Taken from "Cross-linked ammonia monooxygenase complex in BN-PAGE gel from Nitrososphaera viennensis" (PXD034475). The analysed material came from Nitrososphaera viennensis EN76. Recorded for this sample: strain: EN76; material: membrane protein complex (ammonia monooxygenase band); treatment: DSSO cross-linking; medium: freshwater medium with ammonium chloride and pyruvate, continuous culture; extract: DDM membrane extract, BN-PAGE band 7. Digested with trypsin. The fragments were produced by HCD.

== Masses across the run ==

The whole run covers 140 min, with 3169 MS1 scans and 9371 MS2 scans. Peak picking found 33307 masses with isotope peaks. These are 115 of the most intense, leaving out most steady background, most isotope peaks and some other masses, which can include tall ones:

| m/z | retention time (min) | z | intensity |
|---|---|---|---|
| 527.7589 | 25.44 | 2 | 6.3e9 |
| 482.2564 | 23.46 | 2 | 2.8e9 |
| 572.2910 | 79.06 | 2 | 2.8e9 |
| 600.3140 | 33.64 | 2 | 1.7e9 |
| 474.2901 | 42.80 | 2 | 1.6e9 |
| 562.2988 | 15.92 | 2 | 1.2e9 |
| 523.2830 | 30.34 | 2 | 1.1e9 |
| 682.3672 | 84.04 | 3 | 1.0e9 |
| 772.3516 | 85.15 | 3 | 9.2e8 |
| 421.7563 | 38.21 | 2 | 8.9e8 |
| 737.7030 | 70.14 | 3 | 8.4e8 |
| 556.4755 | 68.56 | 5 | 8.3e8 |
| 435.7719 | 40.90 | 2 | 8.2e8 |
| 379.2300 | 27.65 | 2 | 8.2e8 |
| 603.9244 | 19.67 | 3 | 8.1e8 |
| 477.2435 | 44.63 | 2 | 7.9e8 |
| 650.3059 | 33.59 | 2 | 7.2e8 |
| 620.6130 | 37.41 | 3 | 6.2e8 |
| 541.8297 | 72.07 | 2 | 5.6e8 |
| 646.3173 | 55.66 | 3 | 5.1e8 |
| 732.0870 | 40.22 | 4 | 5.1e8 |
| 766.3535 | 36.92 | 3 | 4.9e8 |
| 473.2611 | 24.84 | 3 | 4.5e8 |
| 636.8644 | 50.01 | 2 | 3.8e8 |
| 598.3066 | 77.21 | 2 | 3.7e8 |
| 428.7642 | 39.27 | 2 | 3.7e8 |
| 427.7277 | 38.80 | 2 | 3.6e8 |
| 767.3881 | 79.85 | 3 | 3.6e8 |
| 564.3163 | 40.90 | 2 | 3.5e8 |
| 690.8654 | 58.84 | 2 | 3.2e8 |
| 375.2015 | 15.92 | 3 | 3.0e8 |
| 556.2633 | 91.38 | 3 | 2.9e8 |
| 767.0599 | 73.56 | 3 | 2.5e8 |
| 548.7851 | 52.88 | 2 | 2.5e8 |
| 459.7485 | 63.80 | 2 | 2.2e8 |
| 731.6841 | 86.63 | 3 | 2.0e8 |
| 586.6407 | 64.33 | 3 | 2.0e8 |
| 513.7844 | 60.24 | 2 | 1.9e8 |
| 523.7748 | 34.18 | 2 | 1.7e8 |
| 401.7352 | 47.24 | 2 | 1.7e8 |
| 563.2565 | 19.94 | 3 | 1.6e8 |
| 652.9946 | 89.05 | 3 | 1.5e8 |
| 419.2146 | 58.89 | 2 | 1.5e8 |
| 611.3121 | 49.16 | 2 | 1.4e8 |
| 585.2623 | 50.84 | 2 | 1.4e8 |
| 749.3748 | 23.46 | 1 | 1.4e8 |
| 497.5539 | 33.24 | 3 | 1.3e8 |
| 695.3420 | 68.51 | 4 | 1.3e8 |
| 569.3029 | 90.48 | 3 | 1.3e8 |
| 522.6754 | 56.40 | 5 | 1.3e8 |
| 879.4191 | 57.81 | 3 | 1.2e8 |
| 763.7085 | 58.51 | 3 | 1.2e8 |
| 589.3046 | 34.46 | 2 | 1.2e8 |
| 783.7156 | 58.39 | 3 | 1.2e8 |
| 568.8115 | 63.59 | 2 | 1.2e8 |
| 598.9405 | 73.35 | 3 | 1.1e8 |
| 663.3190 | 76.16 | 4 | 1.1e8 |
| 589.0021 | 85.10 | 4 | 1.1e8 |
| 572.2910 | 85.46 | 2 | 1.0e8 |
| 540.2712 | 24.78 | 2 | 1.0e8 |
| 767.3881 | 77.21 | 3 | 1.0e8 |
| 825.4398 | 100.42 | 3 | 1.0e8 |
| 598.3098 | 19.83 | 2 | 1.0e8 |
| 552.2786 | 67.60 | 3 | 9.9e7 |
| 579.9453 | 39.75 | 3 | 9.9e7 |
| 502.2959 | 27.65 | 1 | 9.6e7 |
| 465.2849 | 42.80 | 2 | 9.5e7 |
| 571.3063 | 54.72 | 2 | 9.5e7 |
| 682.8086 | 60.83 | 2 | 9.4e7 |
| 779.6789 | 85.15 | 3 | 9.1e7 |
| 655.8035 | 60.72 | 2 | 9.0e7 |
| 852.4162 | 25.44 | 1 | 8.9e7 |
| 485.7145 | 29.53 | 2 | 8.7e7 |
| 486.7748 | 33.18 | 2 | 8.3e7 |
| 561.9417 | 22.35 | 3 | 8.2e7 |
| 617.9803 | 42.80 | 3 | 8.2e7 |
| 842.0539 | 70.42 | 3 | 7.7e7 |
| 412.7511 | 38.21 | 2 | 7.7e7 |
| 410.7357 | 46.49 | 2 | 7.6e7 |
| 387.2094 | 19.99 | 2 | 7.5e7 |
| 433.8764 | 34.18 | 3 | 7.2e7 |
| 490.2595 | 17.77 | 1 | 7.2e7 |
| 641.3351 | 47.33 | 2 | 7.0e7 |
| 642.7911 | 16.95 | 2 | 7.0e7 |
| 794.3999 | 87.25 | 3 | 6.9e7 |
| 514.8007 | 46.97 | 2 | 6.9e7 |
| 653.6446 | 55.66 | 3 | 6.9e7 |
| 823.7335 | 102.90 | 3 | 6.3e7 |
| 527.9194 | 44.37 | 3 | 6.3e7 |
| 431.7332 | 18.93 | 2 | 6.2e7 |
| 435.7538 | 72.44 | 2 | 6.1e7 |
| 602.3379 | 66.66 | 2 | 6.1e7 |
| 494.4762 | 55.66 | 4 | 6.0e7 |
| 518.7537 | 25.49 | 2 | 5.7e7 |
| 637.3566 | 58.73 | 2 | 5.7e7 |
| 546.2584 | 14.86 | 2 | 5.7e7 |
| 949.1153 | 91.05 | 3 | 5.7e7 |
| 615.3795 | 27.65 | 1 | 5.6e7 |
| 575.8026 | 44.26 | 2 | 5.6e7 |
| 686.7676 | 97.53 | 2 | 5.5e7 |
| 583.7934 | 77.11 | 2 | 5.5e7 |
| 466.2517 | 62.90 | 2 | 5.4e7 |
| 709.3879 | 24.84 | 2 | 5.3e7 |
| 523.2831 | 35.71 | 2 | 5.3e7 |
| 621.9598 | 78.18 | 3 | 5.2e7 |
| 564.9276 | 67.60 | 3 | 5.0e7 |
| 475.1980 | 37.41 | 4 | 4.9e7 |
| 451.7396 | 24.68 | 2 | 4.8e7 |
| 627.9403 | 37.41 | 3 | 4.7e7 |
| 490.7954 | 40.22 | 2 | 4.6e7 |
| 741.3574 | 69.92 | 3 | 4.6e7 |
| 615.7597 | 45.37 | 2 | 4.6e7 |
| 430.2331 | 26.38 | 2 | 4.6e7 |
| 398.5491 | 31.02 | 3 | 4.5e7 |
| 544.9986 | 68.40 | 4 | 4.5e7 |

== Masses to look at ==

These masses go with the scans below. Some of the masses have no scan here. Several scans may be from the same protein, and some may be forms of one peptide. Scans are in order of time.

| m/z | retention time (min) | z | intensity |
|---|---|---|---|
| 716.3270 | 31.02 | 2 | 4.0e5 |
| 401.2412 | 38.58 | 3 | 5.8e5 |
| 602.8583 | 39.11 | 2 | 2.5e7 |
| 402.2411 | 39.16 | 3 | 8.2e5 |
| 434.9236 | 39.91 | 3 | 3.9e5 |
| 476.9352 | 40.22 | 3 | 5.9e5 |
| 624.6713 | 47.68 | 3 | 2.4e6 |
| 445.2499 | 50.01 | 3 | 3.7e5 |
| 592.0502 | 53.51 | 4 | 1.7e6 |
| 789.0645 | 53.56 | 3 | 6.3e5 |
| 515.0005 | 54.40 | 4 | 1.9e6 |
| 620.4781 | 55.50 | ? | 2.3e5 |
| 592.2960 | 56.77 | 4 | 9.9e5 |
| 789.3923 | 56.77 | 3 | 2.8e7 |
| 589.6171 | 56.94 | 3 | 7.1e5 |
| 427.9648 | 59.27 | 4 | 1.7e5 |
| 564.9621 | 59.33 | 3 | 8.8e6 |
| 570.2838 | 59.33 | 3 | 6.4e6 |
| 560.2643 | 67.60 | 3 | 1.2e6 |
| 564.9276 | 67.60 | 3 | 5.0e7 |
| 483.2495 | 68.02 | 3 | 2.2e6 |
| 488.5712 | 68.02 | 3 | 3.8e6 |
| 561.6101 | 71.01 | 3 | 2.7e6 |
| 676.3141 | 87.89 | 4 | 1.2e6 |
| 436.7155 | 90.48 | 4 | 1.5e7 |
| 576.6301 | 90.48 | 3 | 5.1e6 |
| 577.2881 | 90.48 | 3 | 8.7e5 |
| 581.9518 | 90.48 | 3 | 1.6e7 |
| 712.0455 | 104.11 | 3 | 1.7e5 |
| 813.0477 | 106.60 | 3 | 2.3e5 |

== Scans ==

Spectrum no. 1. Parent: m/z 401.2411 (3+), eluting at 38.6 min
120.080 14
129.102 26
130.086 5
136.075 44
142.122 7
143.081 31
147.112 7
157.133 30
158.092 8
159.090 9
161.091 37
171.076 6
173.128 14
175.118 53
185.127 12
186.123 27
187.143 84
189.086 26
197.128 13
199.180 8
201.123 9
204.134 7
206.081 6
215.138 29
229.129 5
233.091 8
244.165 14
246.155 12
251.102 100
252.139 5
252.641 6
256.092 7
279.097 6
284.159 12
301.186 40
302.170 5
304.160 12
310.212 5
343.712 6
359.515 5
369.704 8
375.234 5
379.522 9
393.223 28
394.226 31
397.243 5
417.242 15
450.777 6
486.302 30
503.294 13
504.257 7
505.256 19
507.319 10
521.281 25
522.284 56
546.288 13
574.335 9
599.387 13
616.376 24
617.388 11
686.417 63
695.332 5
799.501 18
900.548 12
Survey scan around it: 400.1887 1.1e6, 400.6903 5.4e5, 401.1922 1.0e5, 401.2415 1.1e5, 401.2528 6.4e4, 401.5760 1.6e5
ID: STITISIGKPGK (99%)
Source protein: Uncharacterized protein (NVIE_016740, A0A060HS03)
Annotation: 129.102 = y1-H2O, 130.086 = y1-NH3, 147.112 = y1, 161.091 = a2, 171.076 = b2-H2O, 186.123 = y2-H2O, 189.086 = b2, 204.134 = y2, 284.159 = b3-H2O, 301.186 = y3, 302.170 = b3, 343.712 = y7(2+), 450.777 = y9(2+), 486.302 = y5, 507.319 = y10(2+), 599.387 = y6, 686.417 = y7, 799.501 = y8, 900.548 = y9

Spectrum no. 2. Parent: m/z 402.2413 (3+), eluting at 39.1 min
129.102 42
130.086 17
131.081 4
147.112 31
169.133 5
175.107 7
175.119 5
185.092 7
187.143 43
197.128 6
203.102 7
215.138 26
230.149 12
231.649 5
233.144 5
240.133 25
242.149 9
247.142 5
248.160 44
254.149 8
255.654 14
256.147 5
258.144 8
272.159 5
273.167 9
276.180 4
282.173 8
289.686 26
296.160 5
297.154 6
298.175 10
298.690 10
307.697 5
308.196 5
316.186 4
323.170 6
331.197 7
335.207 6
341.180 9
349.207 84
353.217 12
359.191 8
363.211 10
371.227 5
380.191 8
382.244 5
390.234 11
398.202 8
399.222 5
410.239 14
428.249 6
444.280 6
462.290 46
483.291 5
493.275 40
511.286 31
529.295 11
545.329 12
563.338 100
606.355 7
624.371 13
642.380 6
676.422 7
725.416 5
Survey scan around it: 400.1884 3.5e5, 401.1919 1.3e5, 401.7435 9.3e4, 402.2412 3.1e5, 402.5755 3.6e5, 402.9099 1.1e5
ID: EKIGTITLTTK (99%)
Source protein: Uncharacterized protein (NVIE_016740, A0A060HS03)
Annotation: 129.102 = y1-H2O, 130.086 = y1-NH3, 147.112 = y1, 175.107 = y3(2+), 185.092 = TT-H2O internal, 187.143 = TI-CO internal, 197.128 = TI-H2O internal, 203.102 = TT internal, 215.138 = TI internal, 230.149 = a2, 231.649 = y4(2+), 240.133 = b2-H2O, 248.160 = y2, 254.149 = IGT-H2O internal, 256.147 = b5-H2O(2+), 258.144 = b2, 272.159 = IGT internal, 273.167 = y5-H2O(2+), 282.173 = y5(2+), 298.175 = TIT-H2O internal, 316.186 = TIT internal, 331.197 = y3-H2O, 349.207 = y3, 353.217 = b3-H2O, 363.211 = b7-H2O(2+), 371.227 = b3, 410.239 = b4-H2O, 428.249 = b4, 444.280 = y4-H2O, 462.290 = y4, 511.286 = b5-H2O, 529.295 = b5, 545.329 = y5-H2O, 563.338 = y5, 624.371 = b6-H2O, 642.380 = b6, 676.422 = y6, 725.416 = b7-H2O

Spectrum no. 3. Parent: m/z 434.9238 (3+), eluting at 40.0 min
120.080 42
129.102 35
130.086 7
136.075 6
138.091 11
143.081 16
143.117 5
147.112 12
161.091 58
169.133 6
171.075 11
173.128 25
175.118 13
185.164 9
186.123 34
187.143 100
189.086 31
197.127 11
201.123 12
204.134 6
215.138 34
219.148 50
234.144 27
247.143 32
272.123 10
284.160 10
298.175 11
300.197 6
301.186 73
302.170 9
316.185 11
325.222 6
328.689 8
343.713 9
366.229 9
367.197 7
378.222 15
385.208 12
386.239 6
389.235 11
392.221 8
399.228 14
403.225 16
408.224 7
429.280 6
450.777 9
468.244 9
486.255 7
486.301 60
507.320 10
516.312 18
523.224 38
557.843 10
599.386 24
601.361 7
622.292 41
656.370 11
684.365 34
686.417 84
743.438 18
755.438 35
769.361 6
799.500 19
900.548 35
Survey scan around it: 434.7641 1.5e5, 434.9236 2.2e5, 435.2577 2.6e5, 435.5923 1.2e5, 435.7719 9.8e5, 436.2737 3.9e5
Against scan 1, the neutral mass is about 101.05 Da heavier. Shared peaks include scan 1's y5, y6, y7, y7(2+), y8, y9, y9(2+) and y10(2+).
ID: TSTITISIGKPGK (99%)
Source protein: Uncharacterized protein (NVIE_016740, A0A060HS03)
Annotation: 129.102 = y1-H2O, 130.086 = y1-NH3, 147.112 = y1, 161.091 = a2, 171.075 = b2-H2O, 186.123 = y2-H2O, 189.086 = b2, 204.134 = y2, 272.123 = b3-H2O, 284.160 = y3-NH3, 298.175 = TIT-H2O internal, 300.197 = y6(2+), 301.186 = y3, 302.170 = STI internal, 316.185 = TIT internal, 343.713 = y7(2+), 385.208 = b4-H2O, 386.239 = SIGK internal, 429.280 = y4, 450.777 = y9(2+), 486.255 = b5-H2O, 486.301 = y5, 507.320 = y10(2+), 557.843 = y11(2+), 599.386 = y6, 601.361 = y12(2+), 686.417 = y7, 799.500 = y8, 900.548 = y9

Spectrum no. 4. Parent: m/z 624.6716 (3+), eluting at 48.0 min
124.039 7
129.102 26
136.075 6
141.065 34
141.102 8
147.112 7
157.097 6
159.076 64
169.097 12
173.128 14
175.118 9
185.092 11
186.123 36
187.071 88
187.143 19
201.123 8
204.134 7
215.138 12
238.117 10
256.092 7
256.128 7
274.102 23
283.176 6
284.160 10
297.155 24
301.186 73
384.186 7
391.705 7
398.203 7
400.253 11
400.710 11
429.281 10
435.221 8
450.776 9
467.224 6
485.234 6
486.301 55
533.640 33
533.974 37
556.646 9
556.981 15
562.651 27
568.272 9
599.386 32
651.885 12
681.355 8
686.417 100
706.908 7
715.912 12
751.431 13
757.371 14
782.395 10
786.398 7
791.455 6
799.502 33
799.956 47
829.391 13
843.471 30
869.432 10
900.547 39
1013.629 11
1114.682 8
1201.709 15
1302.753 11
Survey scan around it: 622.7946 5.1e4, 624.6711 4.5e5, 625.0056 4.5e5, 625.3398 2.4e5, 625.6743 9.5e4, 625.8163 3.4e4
Against scan 3, the neutral mass is about 569.24 Da heavier. The peaks in common include scan 3's y3, y4, y5, y6, y7, y8, y9 and y9(2+).
ID: GESPAQTSTITISIGKPGK (99%)
Source protein: Uncharacterized protein (NVIE_016740, A0A060HS03)
Annotation: 129.102 = y1-H2O, 141.102 = PA-CO internal, 147.112 = y1, 157.097 = SP-CO internal, 159.076 = a2, 169.097 = PA internal, 173.128 = IS-CO internal, 185.092 = SP internal, 186.123 = y2-H2O, 187.071 = b2, 187.143 = TI-CO internal, 201.123 = IS internal, 204.134 = y2, 215.138 = TI internal, 238.117 = SPA-H2O internal, 256.092 = b3-H2O, 256.128 = SPA internal, 274.102 = b3, 283.176 = y3-H2O, 284.160 = y3-NH3, 297.155 = PAQ internal, 301.186 = y3, 384.186 = SPAQ internal, 398.203 = PAQT internal, 400.253 = y8(2+), 429.281 = y4, 450.776 = y9(2+), 485.234 = PAQTS internal, 486.301 = y5, 533.640 = y16(3+), 533.974 = y16(3+) M+1, 562.651 = y17(3+), 599.386 = y6, 651.885 = y13(2+), 686.417 = y7, 706.908 = y14-H2O(2+), 715.912 = y14(2+), 751.431 = y15(2+), 799.502 = y8, 799.956 = y16(2+), 843.471 = y17(2+), 900.547 = y9, 1013.629 = y10, 1114.682 = y11, 1201.709 = y12, 1302.753 = y13

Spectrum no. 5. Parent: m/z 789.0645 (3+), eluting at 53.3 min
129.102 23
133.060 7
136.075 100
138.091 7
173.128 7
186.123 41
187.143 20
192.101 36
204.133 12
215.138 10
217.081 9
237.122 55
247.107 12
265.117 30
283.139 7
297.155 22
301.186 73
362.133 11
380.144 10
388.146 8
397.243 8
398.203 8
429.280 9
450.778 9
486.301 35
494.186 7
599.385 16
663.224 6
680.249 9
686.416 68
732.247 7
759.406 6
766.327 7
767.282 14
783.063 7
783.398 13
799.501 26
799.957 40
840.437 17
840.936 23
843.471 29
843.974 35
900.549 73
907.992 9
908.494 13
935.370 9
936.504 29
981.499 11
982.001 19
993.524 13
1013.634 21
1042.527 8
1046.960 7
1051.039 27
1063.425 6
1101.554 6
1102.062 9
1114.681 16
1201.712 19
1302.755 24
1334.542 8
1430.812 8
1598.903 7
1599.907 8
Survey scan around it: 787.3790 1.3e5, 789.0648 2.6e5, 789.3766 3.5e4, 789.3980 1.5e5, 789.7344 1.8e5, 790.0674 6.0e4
Against scan 4, the neutral mass is about 493.18 Da heavier. The peaks in common include that scan's y9, y9(2+), y10, y11, y12, y13, y16(2+) and y17(2+). Shifted by that mass: scan 4's b2 to 680.249 (b6 here), b3 to 767.282 (b7 here).
ID: YTDNGESPAQTSTITISIGKPGK (99%)
Source protein: Uncharacterized protein (NVIE_016740, A0A060HS03)
Annotation: 129.102 = y1-H2O, 136.075 = imm Y, 186.123 = y2-H2O, 187.143 = TI-CO internal, 204.133 = y2, 215.138 = TI internal, 217.081 = TD internal, 237.122 = a2, 247.107 = b2-H2O, 265.117 = b2, 297.155 = PAQ internal, 301.186 = y3, 362.133 = b3-H2O, 380.144 = b3, 388.146 = TDNG internal, 398.203 = PAQT internal, 429.280 = y4, 450.778 = y9(2+), 486.301 = y5, 494.186 = b4, 599.385 = y6, 663.224 = b6-NH3, 680.249 = b6, 686.416 = y7, 767.282 = b7, 783.063 = parent-H2O(3+), 783.398 = parent-H2O(3+) M+1, 799.501 = y8, 799.957 = y16(2+), 843.471 = y17(2+), 843.974 = y17(2+) M+1, 900.549 = y9, 907.992 = y18(2+), 908.494 = y18(2+) M+1, 935.370 = b9, 936.504 = y19(2+), 993.524 = y20(2+), 1013.634 = y10, 1042.527 = y21-NH3(2+), 1051.039 = y21(2+), 1063.425 = b10, 1101.554 = y22(2+), 1102.062 = y22(2+) M+1, 1114.681 = y11, 1201.712 = y12, 1302.755 = y13, 1334.542 = b13-H2O, 1430.812 = y14, 1598.903 = y16, 1599.907 = y16 M+1

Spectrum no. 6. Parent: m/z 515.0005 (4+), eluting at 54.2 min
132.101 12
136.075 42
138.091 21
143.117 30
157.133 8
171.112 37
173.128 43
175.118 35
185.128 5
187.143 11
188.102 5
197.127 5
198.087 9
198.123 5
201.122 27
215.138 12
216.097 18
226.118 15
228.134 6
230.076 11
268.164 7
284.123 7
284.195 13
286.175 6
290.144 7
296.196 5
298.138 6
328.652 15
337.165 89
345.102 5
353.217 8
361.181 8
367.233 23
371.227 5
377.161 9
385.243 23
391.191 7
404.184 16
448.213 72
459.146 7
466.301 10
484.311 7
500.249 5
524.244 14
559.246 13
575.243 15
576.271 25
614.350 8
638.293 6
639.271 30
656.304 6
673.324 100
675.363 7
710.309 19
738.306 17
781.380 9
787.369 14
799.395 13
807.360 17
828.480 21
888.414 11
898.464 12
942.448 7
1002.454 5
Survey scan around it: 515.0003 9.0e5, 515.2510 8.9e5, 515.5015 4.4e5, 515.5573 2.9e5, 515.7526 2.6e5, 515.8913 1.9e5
ID: VAITVNDNDLNTNPQGTDR (99%)
Source protein: Uncharacterized protein (NVIE_016740, A0A060HS03)
Annotation: 143.117 = a2, 157.133 = AI-CO internal, 171.112 = b2, 173.128 = TV-CO internal, 175.118 = y1, 185.128 = AI internal, 187.143 = IT-CO internal, 197.127 = IT-H2O internal, 198.123 = PQ-CO internal, 201.122 = TV internal, 215.138 = IT internal, 216.097 = y4-NH3(2+), 226.118 = PQ internal, 228.134 = LN internal, 230.076 = ND internal, 268.164 = AIT-H2O internal, 284.195 = b3, 286.175 = AIT internal, 290.144 = y2, 328.652 = y6-NH3(2+), 337.165 = y6(2+), 345.102 = DND internal, 367.233 = b4-H2O, 385.243 = b4, 391.191 = y3, 448.213 = y4, 459.146 = NDND internal, 466.301 = b5-H2O, 484.311 = b5, 559.246 = y5-NH3, 576.271 = y5, 673.324 = y6, 787.369 = y7, 888.414 = y8, 942.448 = b9, 1002.454 = y9

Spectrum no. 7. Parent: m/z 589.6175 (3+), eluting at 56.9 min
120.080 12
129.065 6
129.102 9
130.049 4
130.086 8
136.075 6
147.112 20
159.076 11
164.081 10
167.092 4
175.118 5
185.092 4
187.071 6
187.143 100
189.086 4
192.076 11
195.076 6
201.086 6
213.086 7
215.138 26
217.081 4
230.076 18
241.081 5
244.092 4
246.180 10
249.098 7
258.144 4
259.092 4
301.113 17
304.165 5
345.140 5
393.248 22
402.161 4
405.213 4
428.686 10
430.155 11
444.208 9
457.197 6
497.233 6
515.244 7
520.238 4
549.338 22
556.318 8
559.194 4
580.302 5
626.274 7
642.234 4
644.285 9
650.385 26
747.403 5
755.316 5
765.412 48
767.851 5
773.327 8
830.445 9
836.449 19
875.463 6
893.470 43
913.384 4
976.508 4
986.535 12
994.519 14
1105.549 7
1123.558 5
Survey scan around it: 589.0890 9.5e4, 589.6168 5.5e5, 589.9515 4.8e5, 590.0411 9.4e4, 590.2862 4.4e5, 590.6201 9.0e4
ID: TINDAEETGADTGVFVK (99%)
Source protein: Uncharacterized protein (NVIE_016740, A0A060HS03)
Annotation: 120.080 = imm F, 129.065 = GA internal, 129.102 = y1-H2O, 130.086 = y1-NH3, 147.112 = y1, 159.076 = TG internal, 187.071 = DA internal, 187.143 = a2, 189.086 = DT-CO internal, 201.086 = AE internal, 215.138 = b2, 217.081 = DT internal, 230.076 = ND internal, 241.081 = EE-H2O internal, 244.092 = GAD internal, 246.180 = y2, 258.144 = TGV internal, 259.092 = EE internal, 301.113 = NDA internal, 304.165 = GVF internal, 345.140 = TGAD internal, 393.248 = y3, 405.213 = TGVF internal, 430.155 = NDAE internal, 444.208 = b4, 497.233 = b5-H2O, 515.244 = b5, 549.338 = y5, 626.274 = b6-H2O, 644.285 = b6, 650.385 = y6, 747.403 = y7-H2O, 755.316 = b7-H2O, 765.412 = y7, 767.851 = y15-H2O(2+), 773.327 = b7, 836.449 = y8, 875.463 = y9-H2O, 893.470 = y9, 913.384 = b9-H2O, 976.508 = y10-H2O, 994.519 = y10, 1105.549 = y11-H2O, 1123.558 = y11

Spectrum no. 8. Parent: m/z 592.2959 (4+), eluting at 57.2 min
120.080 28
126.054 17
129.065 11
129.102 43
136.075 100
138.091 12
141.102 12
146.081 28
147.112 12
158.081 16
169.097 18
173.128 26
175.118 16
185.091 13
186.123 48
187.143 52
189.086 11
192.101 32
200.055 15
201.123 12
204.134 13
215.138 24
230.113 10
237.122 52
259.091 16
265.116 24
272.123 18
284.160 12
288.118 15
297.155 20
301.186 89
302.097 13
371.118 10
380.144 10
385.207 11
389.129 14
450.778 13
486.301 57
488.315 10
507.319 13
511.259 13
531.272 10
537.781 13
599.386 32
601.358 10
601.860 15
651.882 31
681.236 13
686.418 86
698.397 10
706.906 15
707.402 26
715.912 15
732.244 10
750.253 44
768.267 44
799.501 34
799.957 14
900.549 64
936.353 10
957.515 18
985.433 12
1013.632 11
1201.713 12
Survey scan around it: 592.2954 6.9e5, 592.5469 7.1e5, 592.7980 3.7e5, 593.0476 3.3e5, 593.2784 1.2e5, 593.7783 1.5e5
Relative to scan 5, the neutral mass is about 0.98 Da heavier. Recurring here: scan 5's y6, y7, y8, y9, y9(2+), y10, y12 and y16(2+). Shifted by that mass: that scan's b6 to 681.236, b7 to 768.267, b9 to 936.353.
ID: YTDN(deam)GESPAQTSTITISIGKPGK (95%)
Source protein: Uncharacterized protein (NVIE_016740, A0A060HS03)
Annotation: 129.102 = y1-H2O, 136.075 = imm Y, 141.102 = PA-CO internal, 147.112 = y1, 169.097 = PA internal, 173.128 = IS-CO internal, 185.091 = SP internal, 186.123 = y2-H2O, 187.143 = TI-CO internal, 189.086 = TS internal, 201.123 = IS internal, 204.134 = y2, 215.138 = TI internal, 230.113 = QT internal, 237.122 = a2, 265.116 = b2, 284.160 = y3-NH3, 297.155 = PAQ internal, 301.186 = y3, 302.097 = N(deam)GE internal, 380.144 = b3, 389.129 = TDN(deam)G internal, 450.778 = y9(2+), 486.301 = y5, 507.319 = y10(2+), 599.386 = y6, 601.358 = y12(2+), 651.882 = y13(2+), 681.236 = b6, 686.418 = y7, 706.906 = y14-H2O(2+), 707.402 = y14-NH3(2+), 715.912 = y14(2+), 750.253 = b7-H2O, 768.267 = b7, 799.501 = y8, 799.957 = y16(2+), 900.549 = y9, 936.353 = b9, 1013.632 = y10, 1201.713 = y12

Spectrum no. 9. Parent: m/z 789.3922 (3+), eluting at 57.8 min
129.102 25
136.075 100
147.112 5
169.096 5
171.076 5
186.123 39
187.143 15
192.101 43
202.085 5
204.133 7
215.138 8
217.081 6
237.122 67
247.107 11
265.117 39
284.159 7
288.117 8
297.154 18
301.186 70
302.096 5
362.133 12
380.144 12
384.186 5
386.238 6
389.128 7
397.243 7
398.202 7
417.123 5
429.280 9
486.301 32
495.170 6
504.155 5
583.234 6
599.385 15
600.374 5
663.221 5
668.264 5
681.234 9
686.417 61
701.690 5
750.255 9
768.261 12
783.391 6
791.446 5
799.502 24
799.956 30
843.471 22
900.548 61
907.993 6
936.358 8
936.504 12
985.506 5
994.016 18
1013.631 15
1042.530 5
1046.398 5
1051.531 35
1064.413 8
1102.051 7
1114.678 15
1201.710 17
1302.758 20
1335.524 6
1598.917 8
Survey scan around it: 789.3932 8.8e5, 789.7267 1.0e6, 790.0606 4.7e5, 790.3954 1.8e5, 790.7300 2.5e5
Same neutral mass as scan 8, at another charge. Shared peaks include scan 8's y5, y6, y7, y8, y9, y10, y12 and y16(2+).
ID: YTDN(deam)GESPAQTSTITISIGKPGK (99%)
Source protein: Uncharacterized protein (NVIE_016740, A0A060HS03)
Annotation: 129.102 = y1-H2O, 136.075 = imm Y, 147.112 = y1, 169.096 = PA internal, 186.123 = y2-H2O, 187.143 = TI-CO internal, 204.133 = y2, 215.138 = TI internal, 217.081 = TD internal, 237.122 = a2, 247.107 = b2-H2O, 265.117 = b2, 284.159 = y3-NH3, 297.154 = PAQ internal, 301.186 = y3, 302.096 = N(deam)GE internal, 362.133 = b3-H2O, 380.144 = b3, 384.186 = SPAQ internal, 386.238 = SIGK internal, 389.128 = TDN(deam)G internal, 398.202 = PAQT internal, 417.123 = DN(deam)GE internal, 429.280 = y4, 486.301 = y5, 495.170 = b4, 599.385 = y6, 663.221 = b6-H2O, 681.234 = b6, 686.417 = y7, 750.255 = b7-H2O, 768.261 = b7, 783.391 = parent-H2O(3+), 791.446 = y16-NH3(2+), 799.502 = y8, 799.956 = y16(2+), 843.471 = y17(2+), 900.548 = y9, 907.993 = y18(2+), 936.358 = b9, 936.504 = y19(2+), 985.506 = y20-NH3(2+), 994.016 = y20(2+), 1013.631 = y10, 1042.530 = y21-H2O(2+), 1046.398 = b10-H2O, 1051.531 = y21(2+), 1064.413 = b10, 1102.051 = y22(2+), 1114.678 = y11, 1201.710 = y12, 1302.758 = y13, 1335.524 = b13-H2O, 1598.917 = y16

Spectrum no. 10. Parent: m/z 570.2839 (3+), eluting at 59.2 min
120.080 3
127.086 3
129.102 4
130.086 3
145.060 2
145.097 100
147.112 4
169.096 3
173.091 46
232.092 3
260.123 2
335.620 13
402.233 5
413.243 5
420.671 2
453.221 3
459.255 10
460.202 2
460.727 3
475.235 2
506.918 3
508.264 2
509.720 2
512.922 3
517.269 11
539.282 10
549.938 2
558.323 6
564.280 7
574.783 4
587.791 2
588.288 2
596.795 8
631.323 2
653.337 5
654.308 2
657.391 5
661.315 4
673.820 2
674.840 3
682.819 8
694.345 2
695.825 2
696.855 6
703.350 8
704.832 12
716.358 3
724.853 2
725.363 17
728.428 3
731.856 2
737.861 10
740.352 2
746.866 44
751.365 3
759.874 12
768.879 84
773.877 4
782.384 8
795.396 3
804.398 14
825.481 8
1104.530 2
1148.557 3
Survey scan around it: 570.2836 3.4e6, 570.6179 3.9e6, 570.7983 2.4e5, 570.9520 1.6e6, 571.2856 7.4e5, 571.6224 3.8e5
ID: TASGSIDITPAVVGPGTK and a calcium ion in place of two protons (+37.947 Da), position not fixed by the fragments (90%)
Source protein: Uncharacterized protein (NVIE_016740, A0A060HS03)
Annotation: 129.102 = y1-H2O, 130.086 = y1-NH3, 145.060 = SG internal, 145.097 = a2, 147.112 = y1, 169.096 = PA internal, 173.091 = b2, 232.092 = SGS internal, 260.123 = b3, 402.233 = y4, 413.243 = y9(2+), 459.255 = y5, 512.922 = y16(3+), 558.323 = y6, 564.280 = parent-H2O(3+), 587.791 = y12-H2O(2+), 588.288 = y12-NH3(2+), 596.795 = y12(2+), 653.337 = y13(2+), 657.391 = y7, 696.855 = y14(2+), 716.358 = y15-H2O(2+), 725.363 = y15(2+), 728.428 = y8, 759.874 = y16-H2O(2+), 768.879 = y16(2+), 795.396 = y17-H2O(2+), 804.398 = y17(2+), 825.481 = y9

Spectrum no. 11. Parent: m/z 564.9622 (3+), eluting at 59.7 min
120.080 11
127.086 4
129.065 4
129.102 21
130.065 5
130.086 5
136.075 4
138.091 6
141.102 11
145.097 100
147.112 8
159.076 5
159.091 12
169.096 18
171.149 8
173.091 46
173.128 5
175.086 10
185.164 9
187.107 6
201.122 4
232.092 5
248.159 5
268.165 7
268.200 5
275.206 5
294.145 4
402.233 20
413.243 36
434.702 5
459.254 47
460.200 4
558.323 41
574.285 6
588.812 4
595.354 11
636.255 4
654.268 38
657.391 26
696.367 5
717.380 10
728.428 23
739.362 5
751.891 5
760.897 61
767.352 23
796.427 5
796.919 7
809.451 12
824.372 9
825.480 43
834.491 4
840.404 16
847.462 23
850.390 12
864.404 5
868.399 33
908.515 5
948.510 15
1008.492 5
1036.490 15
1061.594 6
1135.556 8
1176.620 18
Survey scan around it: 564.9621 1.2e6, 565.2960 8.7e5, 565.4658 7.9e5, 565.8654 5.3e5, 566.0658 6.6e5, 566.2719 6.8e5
Compared with scan 10, this peptide measures about 15.97 Da lighter. Recurring here: scan 10's y1, y4, y5, y6, y7, y8, y9 and y9(2+). Moved by the same mass, divided by the ion's charge: scan 10's y12(2+) to 588.812, y15(2+) to 717.380, y16(2+) to 760.897.
ID: TASGSIDITPAVVGPGTK + a sodium ion in place of a proton (+21.982 Da) (site open) (90%)
Source protein: Uncharacterized protein (NVIE_016740, A0A060HS03)
Annotation: 129.102 = y1-H2O, 130.086 = y1-NH3, 141.102 = PA-CO internal, 145.097 = a2, 147.112 = y1, 159.076 = AS internal, 169.096 = PA internal, 173.091 = b2, 173.128 = SI-CO internal, 201.122 = SI internal, 232.092 = SGS internal, 248.159 = y2, 268.165 = PAV internal, 402.233 = y4, 413.243 = y9(2+), 459.254 = y5, 558.323 = y6, 588.812 = y12(2+), 636.255 = b7-H2O, 654.268 = b7, 657.391 = y7, 717.380 = y15(2+), 728.428 = y8, 739.362 = a8, 751.891 = y16-H2O(2+), 760.897 = y16(2+), 767.352 = b8, 825.480 = y9, 840.404 = a9, 850.390 = b9-H2O, 868.399 = b9, 908.515 = y10-H2O, 1008.492 = a11, 1036.490 = b11, 1135.556 = b12, 1176.620 = y12

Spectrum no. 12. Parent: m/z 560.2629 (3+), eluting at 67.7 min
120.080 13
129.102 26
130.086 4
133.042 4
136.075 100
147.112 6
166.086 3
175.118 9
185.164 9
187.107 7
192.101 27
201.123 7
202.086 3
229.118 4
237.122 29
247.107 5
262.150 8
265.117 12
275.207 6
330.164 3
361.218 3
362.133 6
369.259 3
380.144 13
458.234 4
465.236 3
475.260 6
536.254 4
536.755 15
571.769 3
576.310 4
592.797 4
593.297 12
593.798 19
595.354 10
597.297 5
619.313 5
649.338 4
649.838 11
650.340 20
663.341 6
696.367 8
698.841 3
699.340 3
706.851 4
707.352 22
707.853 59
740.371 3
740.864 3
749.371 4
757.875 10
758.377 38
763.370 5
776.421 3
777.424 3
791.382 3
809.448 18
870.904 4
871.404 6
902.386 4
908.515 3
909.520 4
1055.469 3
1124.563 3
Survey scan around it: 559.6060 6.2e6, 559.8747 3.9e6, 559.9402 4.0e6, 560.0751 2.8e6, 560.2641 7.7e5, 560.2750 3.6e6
ID: YTDLIASDISTNVSR + an aluminium ion in place of three protons (+23.958 Da) (site open) (90%)
Source protein: Uncharacterized protein (NVIE_016740, A0A060HS03)
Annotation: 136.075 = imm Y, 175.118 = y1, 187.107 = VS internal, 201.123 = IS internal, 229.118 = DL internal, 237.122 = a2, 247.107 = b2-H2O, 262.150 = y2, 265.117 = b2, 330.164 = TDL internal, 361.218 = y3, 362.133 = b3-H2O, 380.144 = b3, 458.234 = y4-NH3, 475.260 = y4, 576.310 = y5, 663.341 = y6, 698.841 = y13-H2O(2+), 699.340 = y13-H2O(2+) M+1, 776.421 = y7, 1055.469 = y10-H2O

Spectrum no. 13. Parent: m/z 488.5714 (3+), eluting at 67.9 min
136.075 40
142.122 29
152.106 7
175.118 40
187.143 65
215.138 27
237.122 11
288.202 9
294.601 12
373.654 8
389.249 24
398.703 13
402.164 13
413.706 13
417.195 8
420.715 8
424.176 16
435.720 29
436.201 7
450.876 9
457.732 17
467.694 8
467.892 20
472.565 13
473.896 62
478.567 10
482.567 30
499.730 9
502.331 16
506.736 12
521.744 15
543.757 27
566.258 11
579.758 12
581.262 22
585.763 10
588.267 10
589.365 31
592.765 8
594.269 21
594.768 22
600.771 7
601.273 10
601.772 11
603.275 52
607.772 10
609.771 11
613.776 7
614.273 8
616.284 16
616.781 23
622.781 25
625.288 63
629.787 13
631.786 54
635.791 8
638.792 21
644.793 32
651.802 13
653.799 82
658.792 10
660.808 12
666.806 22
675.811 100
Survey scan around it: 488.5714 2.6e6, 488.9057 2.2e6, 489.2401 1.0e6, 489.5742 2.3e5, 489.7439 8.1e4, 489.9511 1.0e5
ID: ITYGDVSTSITLR plus a calcium ion in place of two protons (+37.947 Da), site not determined (90%)
Source protein: Uncharacterized protein (NVIE_016740, A0A060HS03)
Annotation: 136.075 = imm Y, 175.118 = y1, 187.143 = a2, 215.138 = b2, 288.202 = y2, 389.249 = y3, 417.195 = y11(3+), 450.876 = y12(3+), 482.567 = parent-H2O(3+), 502.331 = y4, 506.736 = y9-NH3(2+), 543.757 = y10(2+), 589.365 = y5, 616.284 = y11-H2O(2+), 616.781 = y11-NH3(2+), 625.288 = y11(2+), 666.806 = y12-H2O(2+), 675.811 = y12(2+)

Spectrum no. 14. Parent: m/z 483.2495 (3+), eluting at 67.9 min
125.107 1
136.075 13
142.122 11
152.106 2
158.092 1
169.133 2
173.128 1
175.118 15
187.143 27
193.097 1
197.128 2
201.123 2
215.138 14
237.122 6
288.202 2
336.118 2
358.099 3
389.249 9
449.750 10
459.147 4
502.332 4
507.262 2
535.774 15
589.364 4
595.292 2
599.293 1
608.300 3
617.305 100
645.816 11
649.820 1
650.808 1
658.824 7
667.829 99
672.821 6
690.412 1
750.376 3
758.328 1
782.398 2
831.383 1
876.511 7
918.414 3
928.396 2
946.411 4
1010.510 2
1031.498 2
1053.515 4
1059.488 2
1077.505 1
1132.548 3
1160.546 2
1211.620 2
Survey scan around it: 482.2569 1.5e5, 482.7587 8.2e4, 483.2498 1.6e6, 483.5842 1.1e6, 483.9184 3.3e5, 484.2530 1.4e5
Compared with scan 13, the neutral mass is about 15.97 Da lighter. The peaks in common include scan 13's b2, y1, y2, y3, y4 and y5. Shifted by that mass, divided by the ion's charge: scan 13's y10(2+) to 535.774, y11(2+) to 617.305, y12(2+) to 667.829.
ID: ITYGDVSTSITLR with a sodium ion in place of a proton (+21.982 Da) (unlocalised) (90%)
Source protein: Uncharacterized protein (NVIE_016740, A0A060HS03)
Annotation: 136.075 = imm Y, 158.092 = y1-NH3, 173.128 = SI-CO internal, 175.118 = y1, 187.143 = a2, 197.128 = b2-H2O, 201.123 = SI internal, 215.138 = b2, 288.202 = y2, 358.099 = YGD(na) internal, 389.249 = y3, 459.147 = TYGD(na) internal, 502.332 = y4, 507.262 = y9(2+), 535.774 = y10(2+), 589.364 = y5, 608.300 = y11-H2O(2+), 617.305 = y11(2+), 658.824 = y12-H2O(2+), 667.829 = y12(2+), 690.412 = y6, 758.328 = b7, 876.511 = y8, 918.414 = a9, 928.396 = b9-H2O, 946.411 = b9, 1031.498 = a10, 1053.515 = y10-NH3, 1059.488 = b10, 1132.548 = a11, 1160.546 = b11

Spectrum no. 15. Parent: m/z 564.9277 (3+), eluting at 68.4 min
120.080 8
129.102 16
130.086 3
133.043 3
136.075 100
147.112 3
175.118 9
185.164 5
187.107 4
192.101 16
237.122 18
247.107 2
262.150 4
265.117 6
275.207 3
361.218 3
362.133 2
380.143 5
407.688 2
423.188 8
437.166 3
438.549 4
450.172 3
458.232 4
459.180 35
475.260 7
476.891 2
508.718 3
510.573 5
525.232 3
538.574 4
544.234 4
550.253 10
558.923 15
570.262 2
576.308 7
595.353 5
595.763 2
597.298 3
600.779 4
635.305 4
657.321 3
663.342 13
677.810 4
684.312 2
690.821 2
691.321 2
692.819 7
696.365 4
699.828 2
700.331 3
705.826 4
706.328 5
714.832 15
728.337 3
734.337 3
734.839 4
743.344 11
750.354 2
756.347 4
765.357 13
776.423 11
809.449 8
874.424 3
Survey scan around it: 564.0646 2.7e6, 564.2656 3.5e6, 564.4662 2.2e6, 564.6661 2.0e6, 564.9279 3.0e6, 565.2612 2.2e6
Compared with scan 12, this peptide measures about 13.99 Da heavier. Recurring here: that scan's b3, y1, y2, y3, y4, y5, y6 and y7.
ID: YTDLIASDISTNVSR with a calcium ion in place of two protons (+37.947 Da); the site is not settled (90%)
Source protein: Uncharacterized protein (NVIE_016740, A0A060HS03)
Annotation: 136.075 = imm Y, 175.118 = y1, 187.107 = VS internal, 237.122 = a2, 247.107 = b2-H2O, 262.150 = y2, 265.117 = b2, 361.218 = y3, 362.133 = b3-H2O, 380.143 = b3, 438.549 = y12(3+), 458.232 = y4-NH3, 475.260 = y4, 476.891 = y13(3+), 508.718 = y9(2+), 510.573 = y14(3+), 544.234 = y10(2+), 558.923 = parent-H2O(3+), 576.308 = y5, 600.779 = y11(2+), 657.321 = y12(2+), 663.342 = y6, 705.826 = y13-H2O(2+), 706.328 = y13-H2O(2+) M+1, 714.832 = y13(2+), 756.347 = y14-H2O(2+), 765.357 = y14(2+), 776.423 = y7

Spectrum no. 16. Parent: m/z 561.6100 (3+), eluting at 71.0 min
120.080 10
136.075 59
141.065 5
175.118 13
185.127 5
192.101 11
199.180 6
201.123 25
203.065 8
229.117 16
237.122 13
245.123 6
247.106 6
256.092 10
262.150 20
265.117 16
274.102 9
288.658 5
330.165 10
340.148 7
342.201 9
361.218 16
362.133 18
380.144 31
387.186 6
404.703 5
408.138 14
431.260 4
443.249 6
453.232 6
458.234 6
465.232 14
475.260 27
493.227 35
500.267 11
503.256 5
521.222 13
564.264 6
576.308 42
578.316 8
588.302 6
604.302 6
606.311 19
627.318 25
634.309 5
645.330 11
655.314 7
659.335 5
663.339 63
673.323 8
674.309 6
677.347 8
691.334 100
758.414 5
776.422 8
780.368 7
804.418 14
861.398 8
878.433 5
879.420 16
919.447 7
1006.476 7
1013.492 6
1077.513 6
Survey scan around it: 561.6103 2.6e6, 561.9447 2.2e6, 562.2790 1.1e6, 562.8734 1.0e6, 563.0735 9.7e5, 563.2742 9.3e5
Against scan 12, this peptide measures about 4.04 Da heavier. Shared peaks include that scan's b2, b3, y1, y2, y3, y4 and y5.
ID: YTDLIASDIS(fo)TNVSR (80%); else YTDLIASDIST(fo)NVSR (5%)
The site of the modification is ambiguous.
Source protein: Uncharacterized protein (NVIE_016740, A0A060HS03)
Annotation, assuming the first: 136.075 = imm Y, 175.118 = y1, 185.127 = IA internal, 201.123 = DL-CO internal, 203.065 = SD internal, 229.117 = DL internal, 237.122 = a2, 245.123 = y2-NH3, 247.106 = b2-H2O, 256.092 = ASD-H2O internal, 262.150 = y2, 265.117 = b2, 274.102 = ASD internal, 288.658 = y5(2+), 330.165 = TDL internal, 342.201 = DLI internal, 361.218 = y3, 362.133 = b3-H2O, 380.144 = b3, 387.186 = IASD internal, 443.249 = TDLI internal, 458.234 = y4-NH3, 465.232 = a4, 475.260 = y4, 493.227 = b4, 576.308 = y5, 578.316 = a5, 588.302 = b5-H2O, 606.311 = b5, 659.335 = b6-H2O, 673.323 = y6-H2O, 674.309 = y6-NH3, 677.347 = b6, 691.334 = y6, 804.418 = y7, 861.398 = b8-H2O, 919.447 = y8, 1006.476 = y9, 1077.513 = y10

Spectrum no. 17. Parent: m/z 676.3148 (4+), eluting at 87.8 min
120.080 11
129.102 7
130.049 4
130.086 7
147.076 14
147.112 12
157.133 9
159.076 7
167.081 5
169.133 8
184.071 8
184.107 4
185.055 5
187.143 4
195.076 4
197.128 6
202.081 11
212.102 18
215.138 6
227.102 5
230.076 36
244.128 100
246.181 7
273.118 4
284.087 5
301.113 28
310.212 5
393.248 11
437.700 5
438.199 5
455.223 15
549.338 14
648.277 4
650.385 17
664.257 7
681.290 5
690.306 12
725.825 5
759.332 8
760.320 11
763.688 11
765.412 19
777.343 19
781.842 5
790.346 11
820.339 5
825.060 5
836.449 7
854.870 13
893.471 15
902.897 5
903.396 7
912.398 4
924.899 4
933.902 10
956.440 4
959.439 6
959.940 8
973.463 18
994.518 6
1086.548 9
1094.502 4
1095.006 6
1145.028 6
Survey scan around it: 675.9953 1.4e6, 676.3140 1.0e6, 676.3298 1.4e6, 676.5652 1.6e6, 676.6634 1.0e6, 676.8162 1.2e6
Against scan 7, the neutral mass is about 935.40 Da heavier. Shared peaks include that scan's y2, y3, y5, y6, y7, y8, y9 and y10.
ID: NDAITGGGVLTINDAEETGADTGVFVK with a calcium ion in place of two protons (+37.947 Da) (unlocalised) (90%)
Source protein: Uncharacterized protein (NVIE_016740, A0A060HS03)
Annotation: 120.080 = imm F, 129.102 = y1-H2O, 130.086 = y1-NH3, 147.112 = y1, 197.128 = y3(2+), 202.081 = a2, 230.076 = b2, 246.181 = y2, 273.118 = a3, 284.087 = b3-NH3, 301.113 = b3, 393.248 = y3, 549.338 = y5, 650.385 = y6, 765.412 = y7, 836.449 = y8, 893.471 = y9, 902.897 = y17(2+), 903.396 = y17(2+) M+1, 959.439 = y18(2+), 959.940 = y18(2+) M+1, 994.518 = y10, 1094.502 = y22(2+), 1095.006 = y22(2+) M+1, 1145.028 = y23(2+)

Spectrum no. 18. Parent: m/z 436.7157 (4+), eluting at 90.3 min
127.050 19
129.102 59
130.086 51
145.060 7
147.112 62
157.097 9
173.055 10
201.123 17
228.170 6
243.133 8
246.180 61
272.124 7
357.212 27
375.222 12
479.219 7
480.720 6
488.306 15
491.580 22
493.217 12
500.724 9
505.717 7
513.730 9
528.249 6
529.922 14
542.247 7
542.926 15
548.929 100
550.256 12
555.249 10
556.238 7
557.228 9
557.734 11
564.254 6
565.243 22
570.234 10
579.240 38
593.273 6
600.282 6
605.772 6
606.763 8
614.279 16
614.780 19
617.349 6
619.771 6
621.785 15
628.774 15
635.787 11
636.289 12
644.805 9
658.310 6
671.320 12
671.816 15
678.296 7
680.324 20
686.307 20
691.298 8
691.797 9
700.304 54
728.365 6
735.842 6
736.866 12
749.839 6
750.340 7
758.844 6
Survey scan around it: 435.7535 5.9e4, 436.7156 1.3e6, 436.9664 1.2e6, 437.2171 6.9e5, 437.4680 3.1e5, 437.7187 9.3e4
ID: VGDLANTIFGTEIEVK, carrying a calcium ion in place of two protons (+37.947 Da) at an undetermined site (90%)
Source protein: Uncharacterized protein (NVIE_016740, A0A060HS03)
Annotation: 129.102 = a2, 130.086 = y1-NH3, 147.112 = y1, 157.097 = b2, 228.170 = y2-H2O, 246.180 = y2, 272.124 = b3, 357.212 = y3-H2O, 375.222 = y3, 480.720 = y8(2+), 488.306 = y4, 636.289 = y11-NH3(2+), 644.805 = y11(2+), 671.320 = y12-H2O(2+), 671.816 = y12-NH3(2+), 680.324 = y12(2+), 736.866 = y13(2+)

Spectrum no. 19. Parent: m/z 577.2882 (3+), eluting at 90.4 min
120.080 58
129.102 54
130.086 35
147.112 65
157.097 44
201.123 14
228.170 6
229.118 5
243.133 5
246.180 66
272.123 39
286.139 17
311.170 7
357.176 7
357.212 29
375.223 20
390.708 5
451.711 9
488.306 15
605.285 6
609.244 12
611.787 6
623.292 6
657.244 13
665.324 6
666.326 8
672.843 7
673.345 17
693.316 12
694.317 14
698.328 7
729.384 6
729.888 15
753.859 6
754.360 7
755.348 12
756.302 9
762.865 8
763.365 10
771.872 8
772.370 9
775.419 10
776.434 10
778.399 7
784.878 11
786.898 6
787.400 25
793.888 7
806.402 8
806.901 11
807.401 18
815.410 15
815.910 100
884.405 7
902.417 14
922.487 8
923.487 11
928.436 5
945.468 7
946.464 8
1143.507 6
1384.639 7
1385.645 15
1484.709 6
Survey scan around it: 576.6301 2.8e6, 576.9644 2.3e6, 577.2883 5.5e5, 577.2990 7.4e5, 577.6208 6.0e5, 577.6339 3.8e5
Against scan 18, this peptide measures about 13.99 Da lighter. Shared peaks include that scan's b2, b3, y1, y2, y3 and y4. Shifted by that mass, divided by the ion's charge: that scan's y12(2+) to 673.345, y13(2+) to 729.888.
ID: VGDLANTIFGTEIEVK and an aluminium ion in place of three protons (+23.958 Da), position not fixed by the fragments (90%)
Source protein: Uncharacterized protein (NVIE_016740, A0A060HS03)
Annotation: 120.080 = imm F, 129.102 = a2, 130.086 = y1-NH3, 147.112 = y1, 157.097 = b2, 201.123 = DL-CO internal, 228.170 = y2-H2O, 229.118 = DL internal, 246.180 = y2, 272.123 = b3, 357.176 = GDLA internal, 357.212 = y3-H2O, 375.223 = y3, 488.306 = y4, 623.292 = y5-H2O, 673.345 = y12(2+), 729.888 = y13(2+), 778.399 = y14-H2O(2+), 787.400 = y14(2+), 806.901 = y15-H2O(2+), 807.401 = y15-NH3(2+), 815.910 = y15(2+), 928.436 = y8-H2O, 946.464 = y8, 1484.709 = b14

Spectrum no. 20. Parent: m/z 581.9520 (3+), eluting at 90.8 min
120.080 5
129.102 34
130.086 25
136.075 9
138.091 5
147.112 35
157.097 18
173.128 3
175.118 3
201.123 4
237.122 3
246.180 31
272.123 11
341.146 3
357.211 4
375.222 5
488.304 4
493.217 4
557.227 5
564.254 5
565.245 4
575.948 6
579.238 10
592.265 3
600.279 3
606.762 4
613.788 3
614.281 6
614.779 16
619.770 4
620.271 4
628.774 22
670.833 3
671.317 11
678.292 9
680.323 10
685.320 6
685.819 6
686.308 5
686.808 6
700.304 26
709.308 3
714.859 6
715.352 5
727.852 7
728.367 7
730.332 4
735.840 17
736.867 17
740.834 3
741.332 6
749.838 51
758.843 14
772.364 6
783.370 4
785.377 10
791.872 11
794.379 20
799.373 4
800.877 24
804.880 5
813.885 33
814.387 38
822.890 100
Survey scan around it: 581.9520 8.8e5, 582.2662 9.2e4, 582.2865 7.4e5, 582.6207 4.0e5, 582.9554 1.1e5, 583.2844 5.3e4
The same neutral mass as scan 18, at another charge. The peaks in common include that scan's b2, b3, y1, y2, y3, y4, y12(2+) and y13(2+).
ID: VGDLANTIFGTEIEVK plus a calcium ion in place of two protons (+37.947 Da), site not determined (90%)
Source protein: Uncharacterized protein (NVIE_016740, A0A060HS03)
Annotation: 120.080 = imm F, 129.102 = a2, 130.086 = y1-NH3, 147.112 = y1, 157.097 = b2, 246.180 = y2, 272.123 = b3, 357.211 = y3-H2O, 375.222 = y3, 488.304 = y4, 575.948 = parent-H2O(3+), 671.317 = y12-H2O(2+), 680.323 = y12(2+), 736.867 = y13(2+), 785.377 = y14-H2O(2+), 794.379 = y14(2+), 813.885 = y15-H2O(2+), 814.387 = y15-H2O(2+) M+1, 822.890 = y15(2+)

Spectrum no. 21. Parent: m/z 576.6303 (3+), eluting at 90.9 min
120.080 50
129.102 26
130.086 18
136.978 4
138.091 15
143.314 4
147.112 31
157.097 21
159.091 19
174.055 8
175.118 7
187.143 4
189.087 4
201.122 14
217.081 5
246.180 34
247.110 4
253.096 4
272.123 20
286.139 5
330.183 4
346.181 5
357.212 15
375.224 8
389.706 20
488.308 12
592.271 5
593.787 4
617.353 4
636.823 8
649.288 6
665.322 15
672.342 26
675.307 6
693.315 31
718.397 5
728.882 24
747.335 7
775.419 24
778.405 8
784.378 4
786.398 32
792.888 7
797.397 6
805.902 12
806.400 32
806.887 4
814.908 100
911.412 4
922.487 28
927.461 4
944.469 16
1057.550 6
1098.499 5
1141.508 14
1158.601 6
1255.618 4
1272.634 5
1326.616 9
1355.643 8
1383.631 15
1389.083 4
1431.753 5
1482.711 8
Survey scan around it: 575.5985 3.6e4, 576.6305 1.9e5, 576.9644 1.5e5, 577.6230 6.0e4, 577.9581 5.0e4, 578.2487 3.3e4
ID: unknown

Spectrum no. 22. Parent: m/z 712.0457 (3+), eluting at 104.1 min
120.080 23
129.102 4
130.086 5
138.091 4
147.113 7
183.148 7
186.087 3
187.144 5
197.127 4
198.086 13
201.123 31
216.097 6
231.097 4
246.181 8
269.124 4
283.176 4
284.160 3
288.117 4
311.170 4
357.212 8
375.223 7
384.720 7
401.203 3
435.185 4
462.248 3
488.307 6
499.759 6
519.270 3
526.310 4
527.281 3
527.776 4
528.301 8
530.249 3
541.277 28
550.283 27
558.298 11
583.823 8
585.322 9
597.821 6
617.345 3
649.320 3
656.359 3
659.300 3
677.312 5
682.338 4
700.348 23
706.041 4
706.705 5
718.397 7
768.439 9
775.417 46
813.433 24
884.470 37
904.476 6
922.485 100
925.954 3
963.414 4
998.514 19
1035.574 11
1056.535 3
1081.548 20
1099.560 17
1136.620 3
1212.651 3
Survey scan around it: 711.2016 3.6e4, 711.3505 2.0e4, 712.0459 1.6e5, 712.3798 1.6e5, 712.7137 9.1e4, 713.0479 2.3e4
ID: none found

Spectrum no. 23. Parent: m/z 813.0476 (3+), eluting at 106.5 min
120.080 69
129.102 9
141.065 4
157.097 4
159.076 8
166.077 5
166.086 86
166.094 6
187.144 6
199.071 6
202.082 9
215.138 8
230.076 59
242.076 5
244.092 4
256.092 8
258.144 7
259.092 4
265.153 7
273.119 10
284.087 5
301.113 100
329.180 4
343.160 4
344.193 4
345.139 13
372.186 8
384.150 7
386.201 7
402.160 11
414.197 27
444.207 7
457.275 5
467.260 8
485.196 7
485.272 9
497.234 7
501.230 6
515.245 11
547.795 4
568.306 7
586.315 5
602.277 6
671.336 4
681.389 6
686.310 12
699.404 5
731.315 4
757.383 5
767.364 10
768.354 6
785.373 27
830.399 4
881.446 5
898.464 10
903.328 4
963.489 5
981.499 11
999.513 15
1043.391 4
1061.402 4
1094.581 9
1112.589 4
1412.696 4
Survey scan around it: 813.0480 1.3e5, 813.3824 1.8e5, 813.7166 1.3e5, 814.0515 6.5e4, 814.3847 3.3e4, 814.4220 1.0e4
ID: NDAITGGGVLTINDAEETGADTGVF (99%)
Source protein: Uncharacterized protein (NVIE_016740, A0A060HS03)
Annotation: 120.080 = imm F, 129.102 = GV-CO internal, 141.065 = TG-H2O internal, 157.097 = GV internal, 159.076 = TG internal, 166.086 = y1, 187.144 = IT-CO internal, 202.082 = a2, 215.138 = IT internal, 230.076 = b2, 244.092 = GAD internal, 258.144 = TGV internal, 259.092 = EE internal, 265.153 = y2, 273.119 = a3, 284.087 = b3-NH3, 301.113 = b3, 329.180 = TIN internal, 343.160 = IND internal, 345.139 = TGAD internal, 386.201 = a4, 414.197 = b4, 444.207 = TIND internal, 497.234 = b5-H2O, 515.245 = b5, 686.310 = b8, 757.383 = a9, 767.364 = y8, 768.354 = b9-NH3, 785.373 = b9, 898.464 = b10, 981.499 = b11-H2O, 999.513 = b11, 1094.581 = b12-H2O, 1112.589 = b12, 1412.696 = b15

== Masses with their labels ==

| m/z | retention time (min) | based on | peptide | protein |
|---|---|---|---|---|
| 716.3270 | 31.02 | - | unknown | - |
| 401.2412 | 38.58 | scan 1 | STITISIGKPGK | Uncharacterized protein (A0A060HS03) |
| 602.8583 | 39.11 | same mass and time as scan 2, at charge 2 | EKIGTITLTTK | Uncharacterized protein (A0A060HS03) |
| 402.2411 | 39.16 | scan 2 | EKIGTITLTTK | Uncharacterized protein (A0A060HS03) |
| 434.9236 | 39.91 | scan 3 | TSTITISIGKPGK | Uncharacterized protein (A0A060HS03) |
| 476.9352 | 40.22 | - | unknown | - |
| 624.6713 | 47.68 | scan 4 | GESPAQTSTITISIGKPGK | Uncharacterized protein (A0A060HS03) |
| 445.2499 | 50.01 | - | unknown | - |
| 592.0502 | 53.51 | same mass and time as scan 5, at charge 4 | YTDNGESPAQTSTITISIGKPGK | Uncharacterized protein (A0A060HS03) |
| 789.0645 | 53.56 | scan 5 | YTDNGESPAQTSTITISIGKPGK | Uncharacterized protein (A0A060HS03) |
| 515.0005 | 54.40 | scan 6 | VAITVNDNDLNTNPQGTDR | Uncharacterized protein (A0A060HS03) |
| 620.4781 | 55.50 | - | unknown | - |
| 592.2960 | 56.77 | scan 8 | YTDN(deam)GESPAQTSTITISIGKPGK | Uncharacterized protein (A0A060HS03) |
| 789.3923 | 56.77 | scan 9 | YTDN(deam)GESPAQTSTITISIGKPGK | Uncharacterized protein (A0A060HS03) |
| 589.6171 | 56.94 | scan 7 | TINDAEETGADTGVFVK | Uncharacterized protein (A0A060HS03) |
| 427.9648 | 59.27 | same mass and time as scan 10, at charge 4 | TASGSIDITPAVVGPGTK with a calcium ion in place of two protons (+37.947 Da) (unlocalised) | Uncharacterized protein (A0A060HS03) |
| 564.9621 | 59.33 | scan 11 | TASGSIDITPAVVGPGTK plus a sodium ion in place of a proton (+21.982 Da), site not determined | Uncharacterized protein (A0A060HS03) |
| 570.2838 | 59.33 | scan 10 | TASGSIDITPAVVGPGTK with a calcium ion in place of two protons (+37.947 Da); the site is not settled | Uncharacterized protein (A0A060HS03) |
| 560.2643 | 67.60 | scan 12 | YTDLIASDISTNVSR + an aluminium ion in place of three protons (+23.958 Da) (site open) | Uncharacterized protein (A0A060HS03) |
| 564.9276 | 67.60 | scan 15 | YTDLIASDISTNVSR plus a calcium ion in place of two protons (+37.947 Da), site not determined | Uncharacterized protein (A0A060HS03) |
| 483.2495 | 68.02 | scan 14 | ITYGDVSTSITLR plus a sodium ion in place of a proton (+21.982 Da), site not determined | Uncharacterized protein (A0A060HS03) |
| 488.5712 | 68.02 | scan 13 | ITYGDVSTSITLR with a calcium ion in place of two protons (+37.947 Da); the site is not settled | Uncharacterized protein (A0A060HS03) |
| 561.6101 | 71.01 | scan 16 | YTDLIASDIS(fo)TNVSR (site uncertain) | Uncharacterized protein (A0A060HS03) |
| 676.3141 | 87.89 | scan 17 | NDAITGGGVLTINDAEETGADTGVFVK with a calcium ion in place of two protons (+37.947 Da); the site is not settled | Uncharacterized protein (A0A060HS03) |
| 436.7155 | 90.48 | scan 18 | VGDLANTIFGTEIEVK with a calcium ion in place of two protons (+37.947 Da) (unlocalised) | Uncharacterized protein (A0A060HS03) |
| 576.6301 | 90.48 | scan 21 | unknown | - |
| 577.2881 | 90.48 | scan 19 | VGDLANTIFGTEIEVK + an aluminium ion in place of three protons (+23.958 Da) (site open) | Uncharacterized protein (A0A060HS03) |
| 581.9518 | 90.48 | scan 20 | VGDLANTIFGTEIEVK with a calcium ion in place of two protons (+37.947 Da) (unlocalised) | Uncharacterized protein (A0A060HS03) |
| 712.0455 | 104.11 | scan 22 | unknown | - |
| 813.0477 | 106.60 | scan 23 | NDAITGGGVLTINDAEETGADTGVF | Uncharacterized protein (A0A060HS03) |

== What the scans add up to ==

- Scans 1, 2, 3, 4, 5, 6, 7, 8, 9, 10, 11, 12, 13, 14, 15, 16, 17, 18, 19, 20 and 23: 13 peptides of Uncharacterized protein (NVIE_016740, A0A060HS03). These scans cover residues 574-596, 698-710, 746-783, 793-823 and 831-867 of its 1202 residues.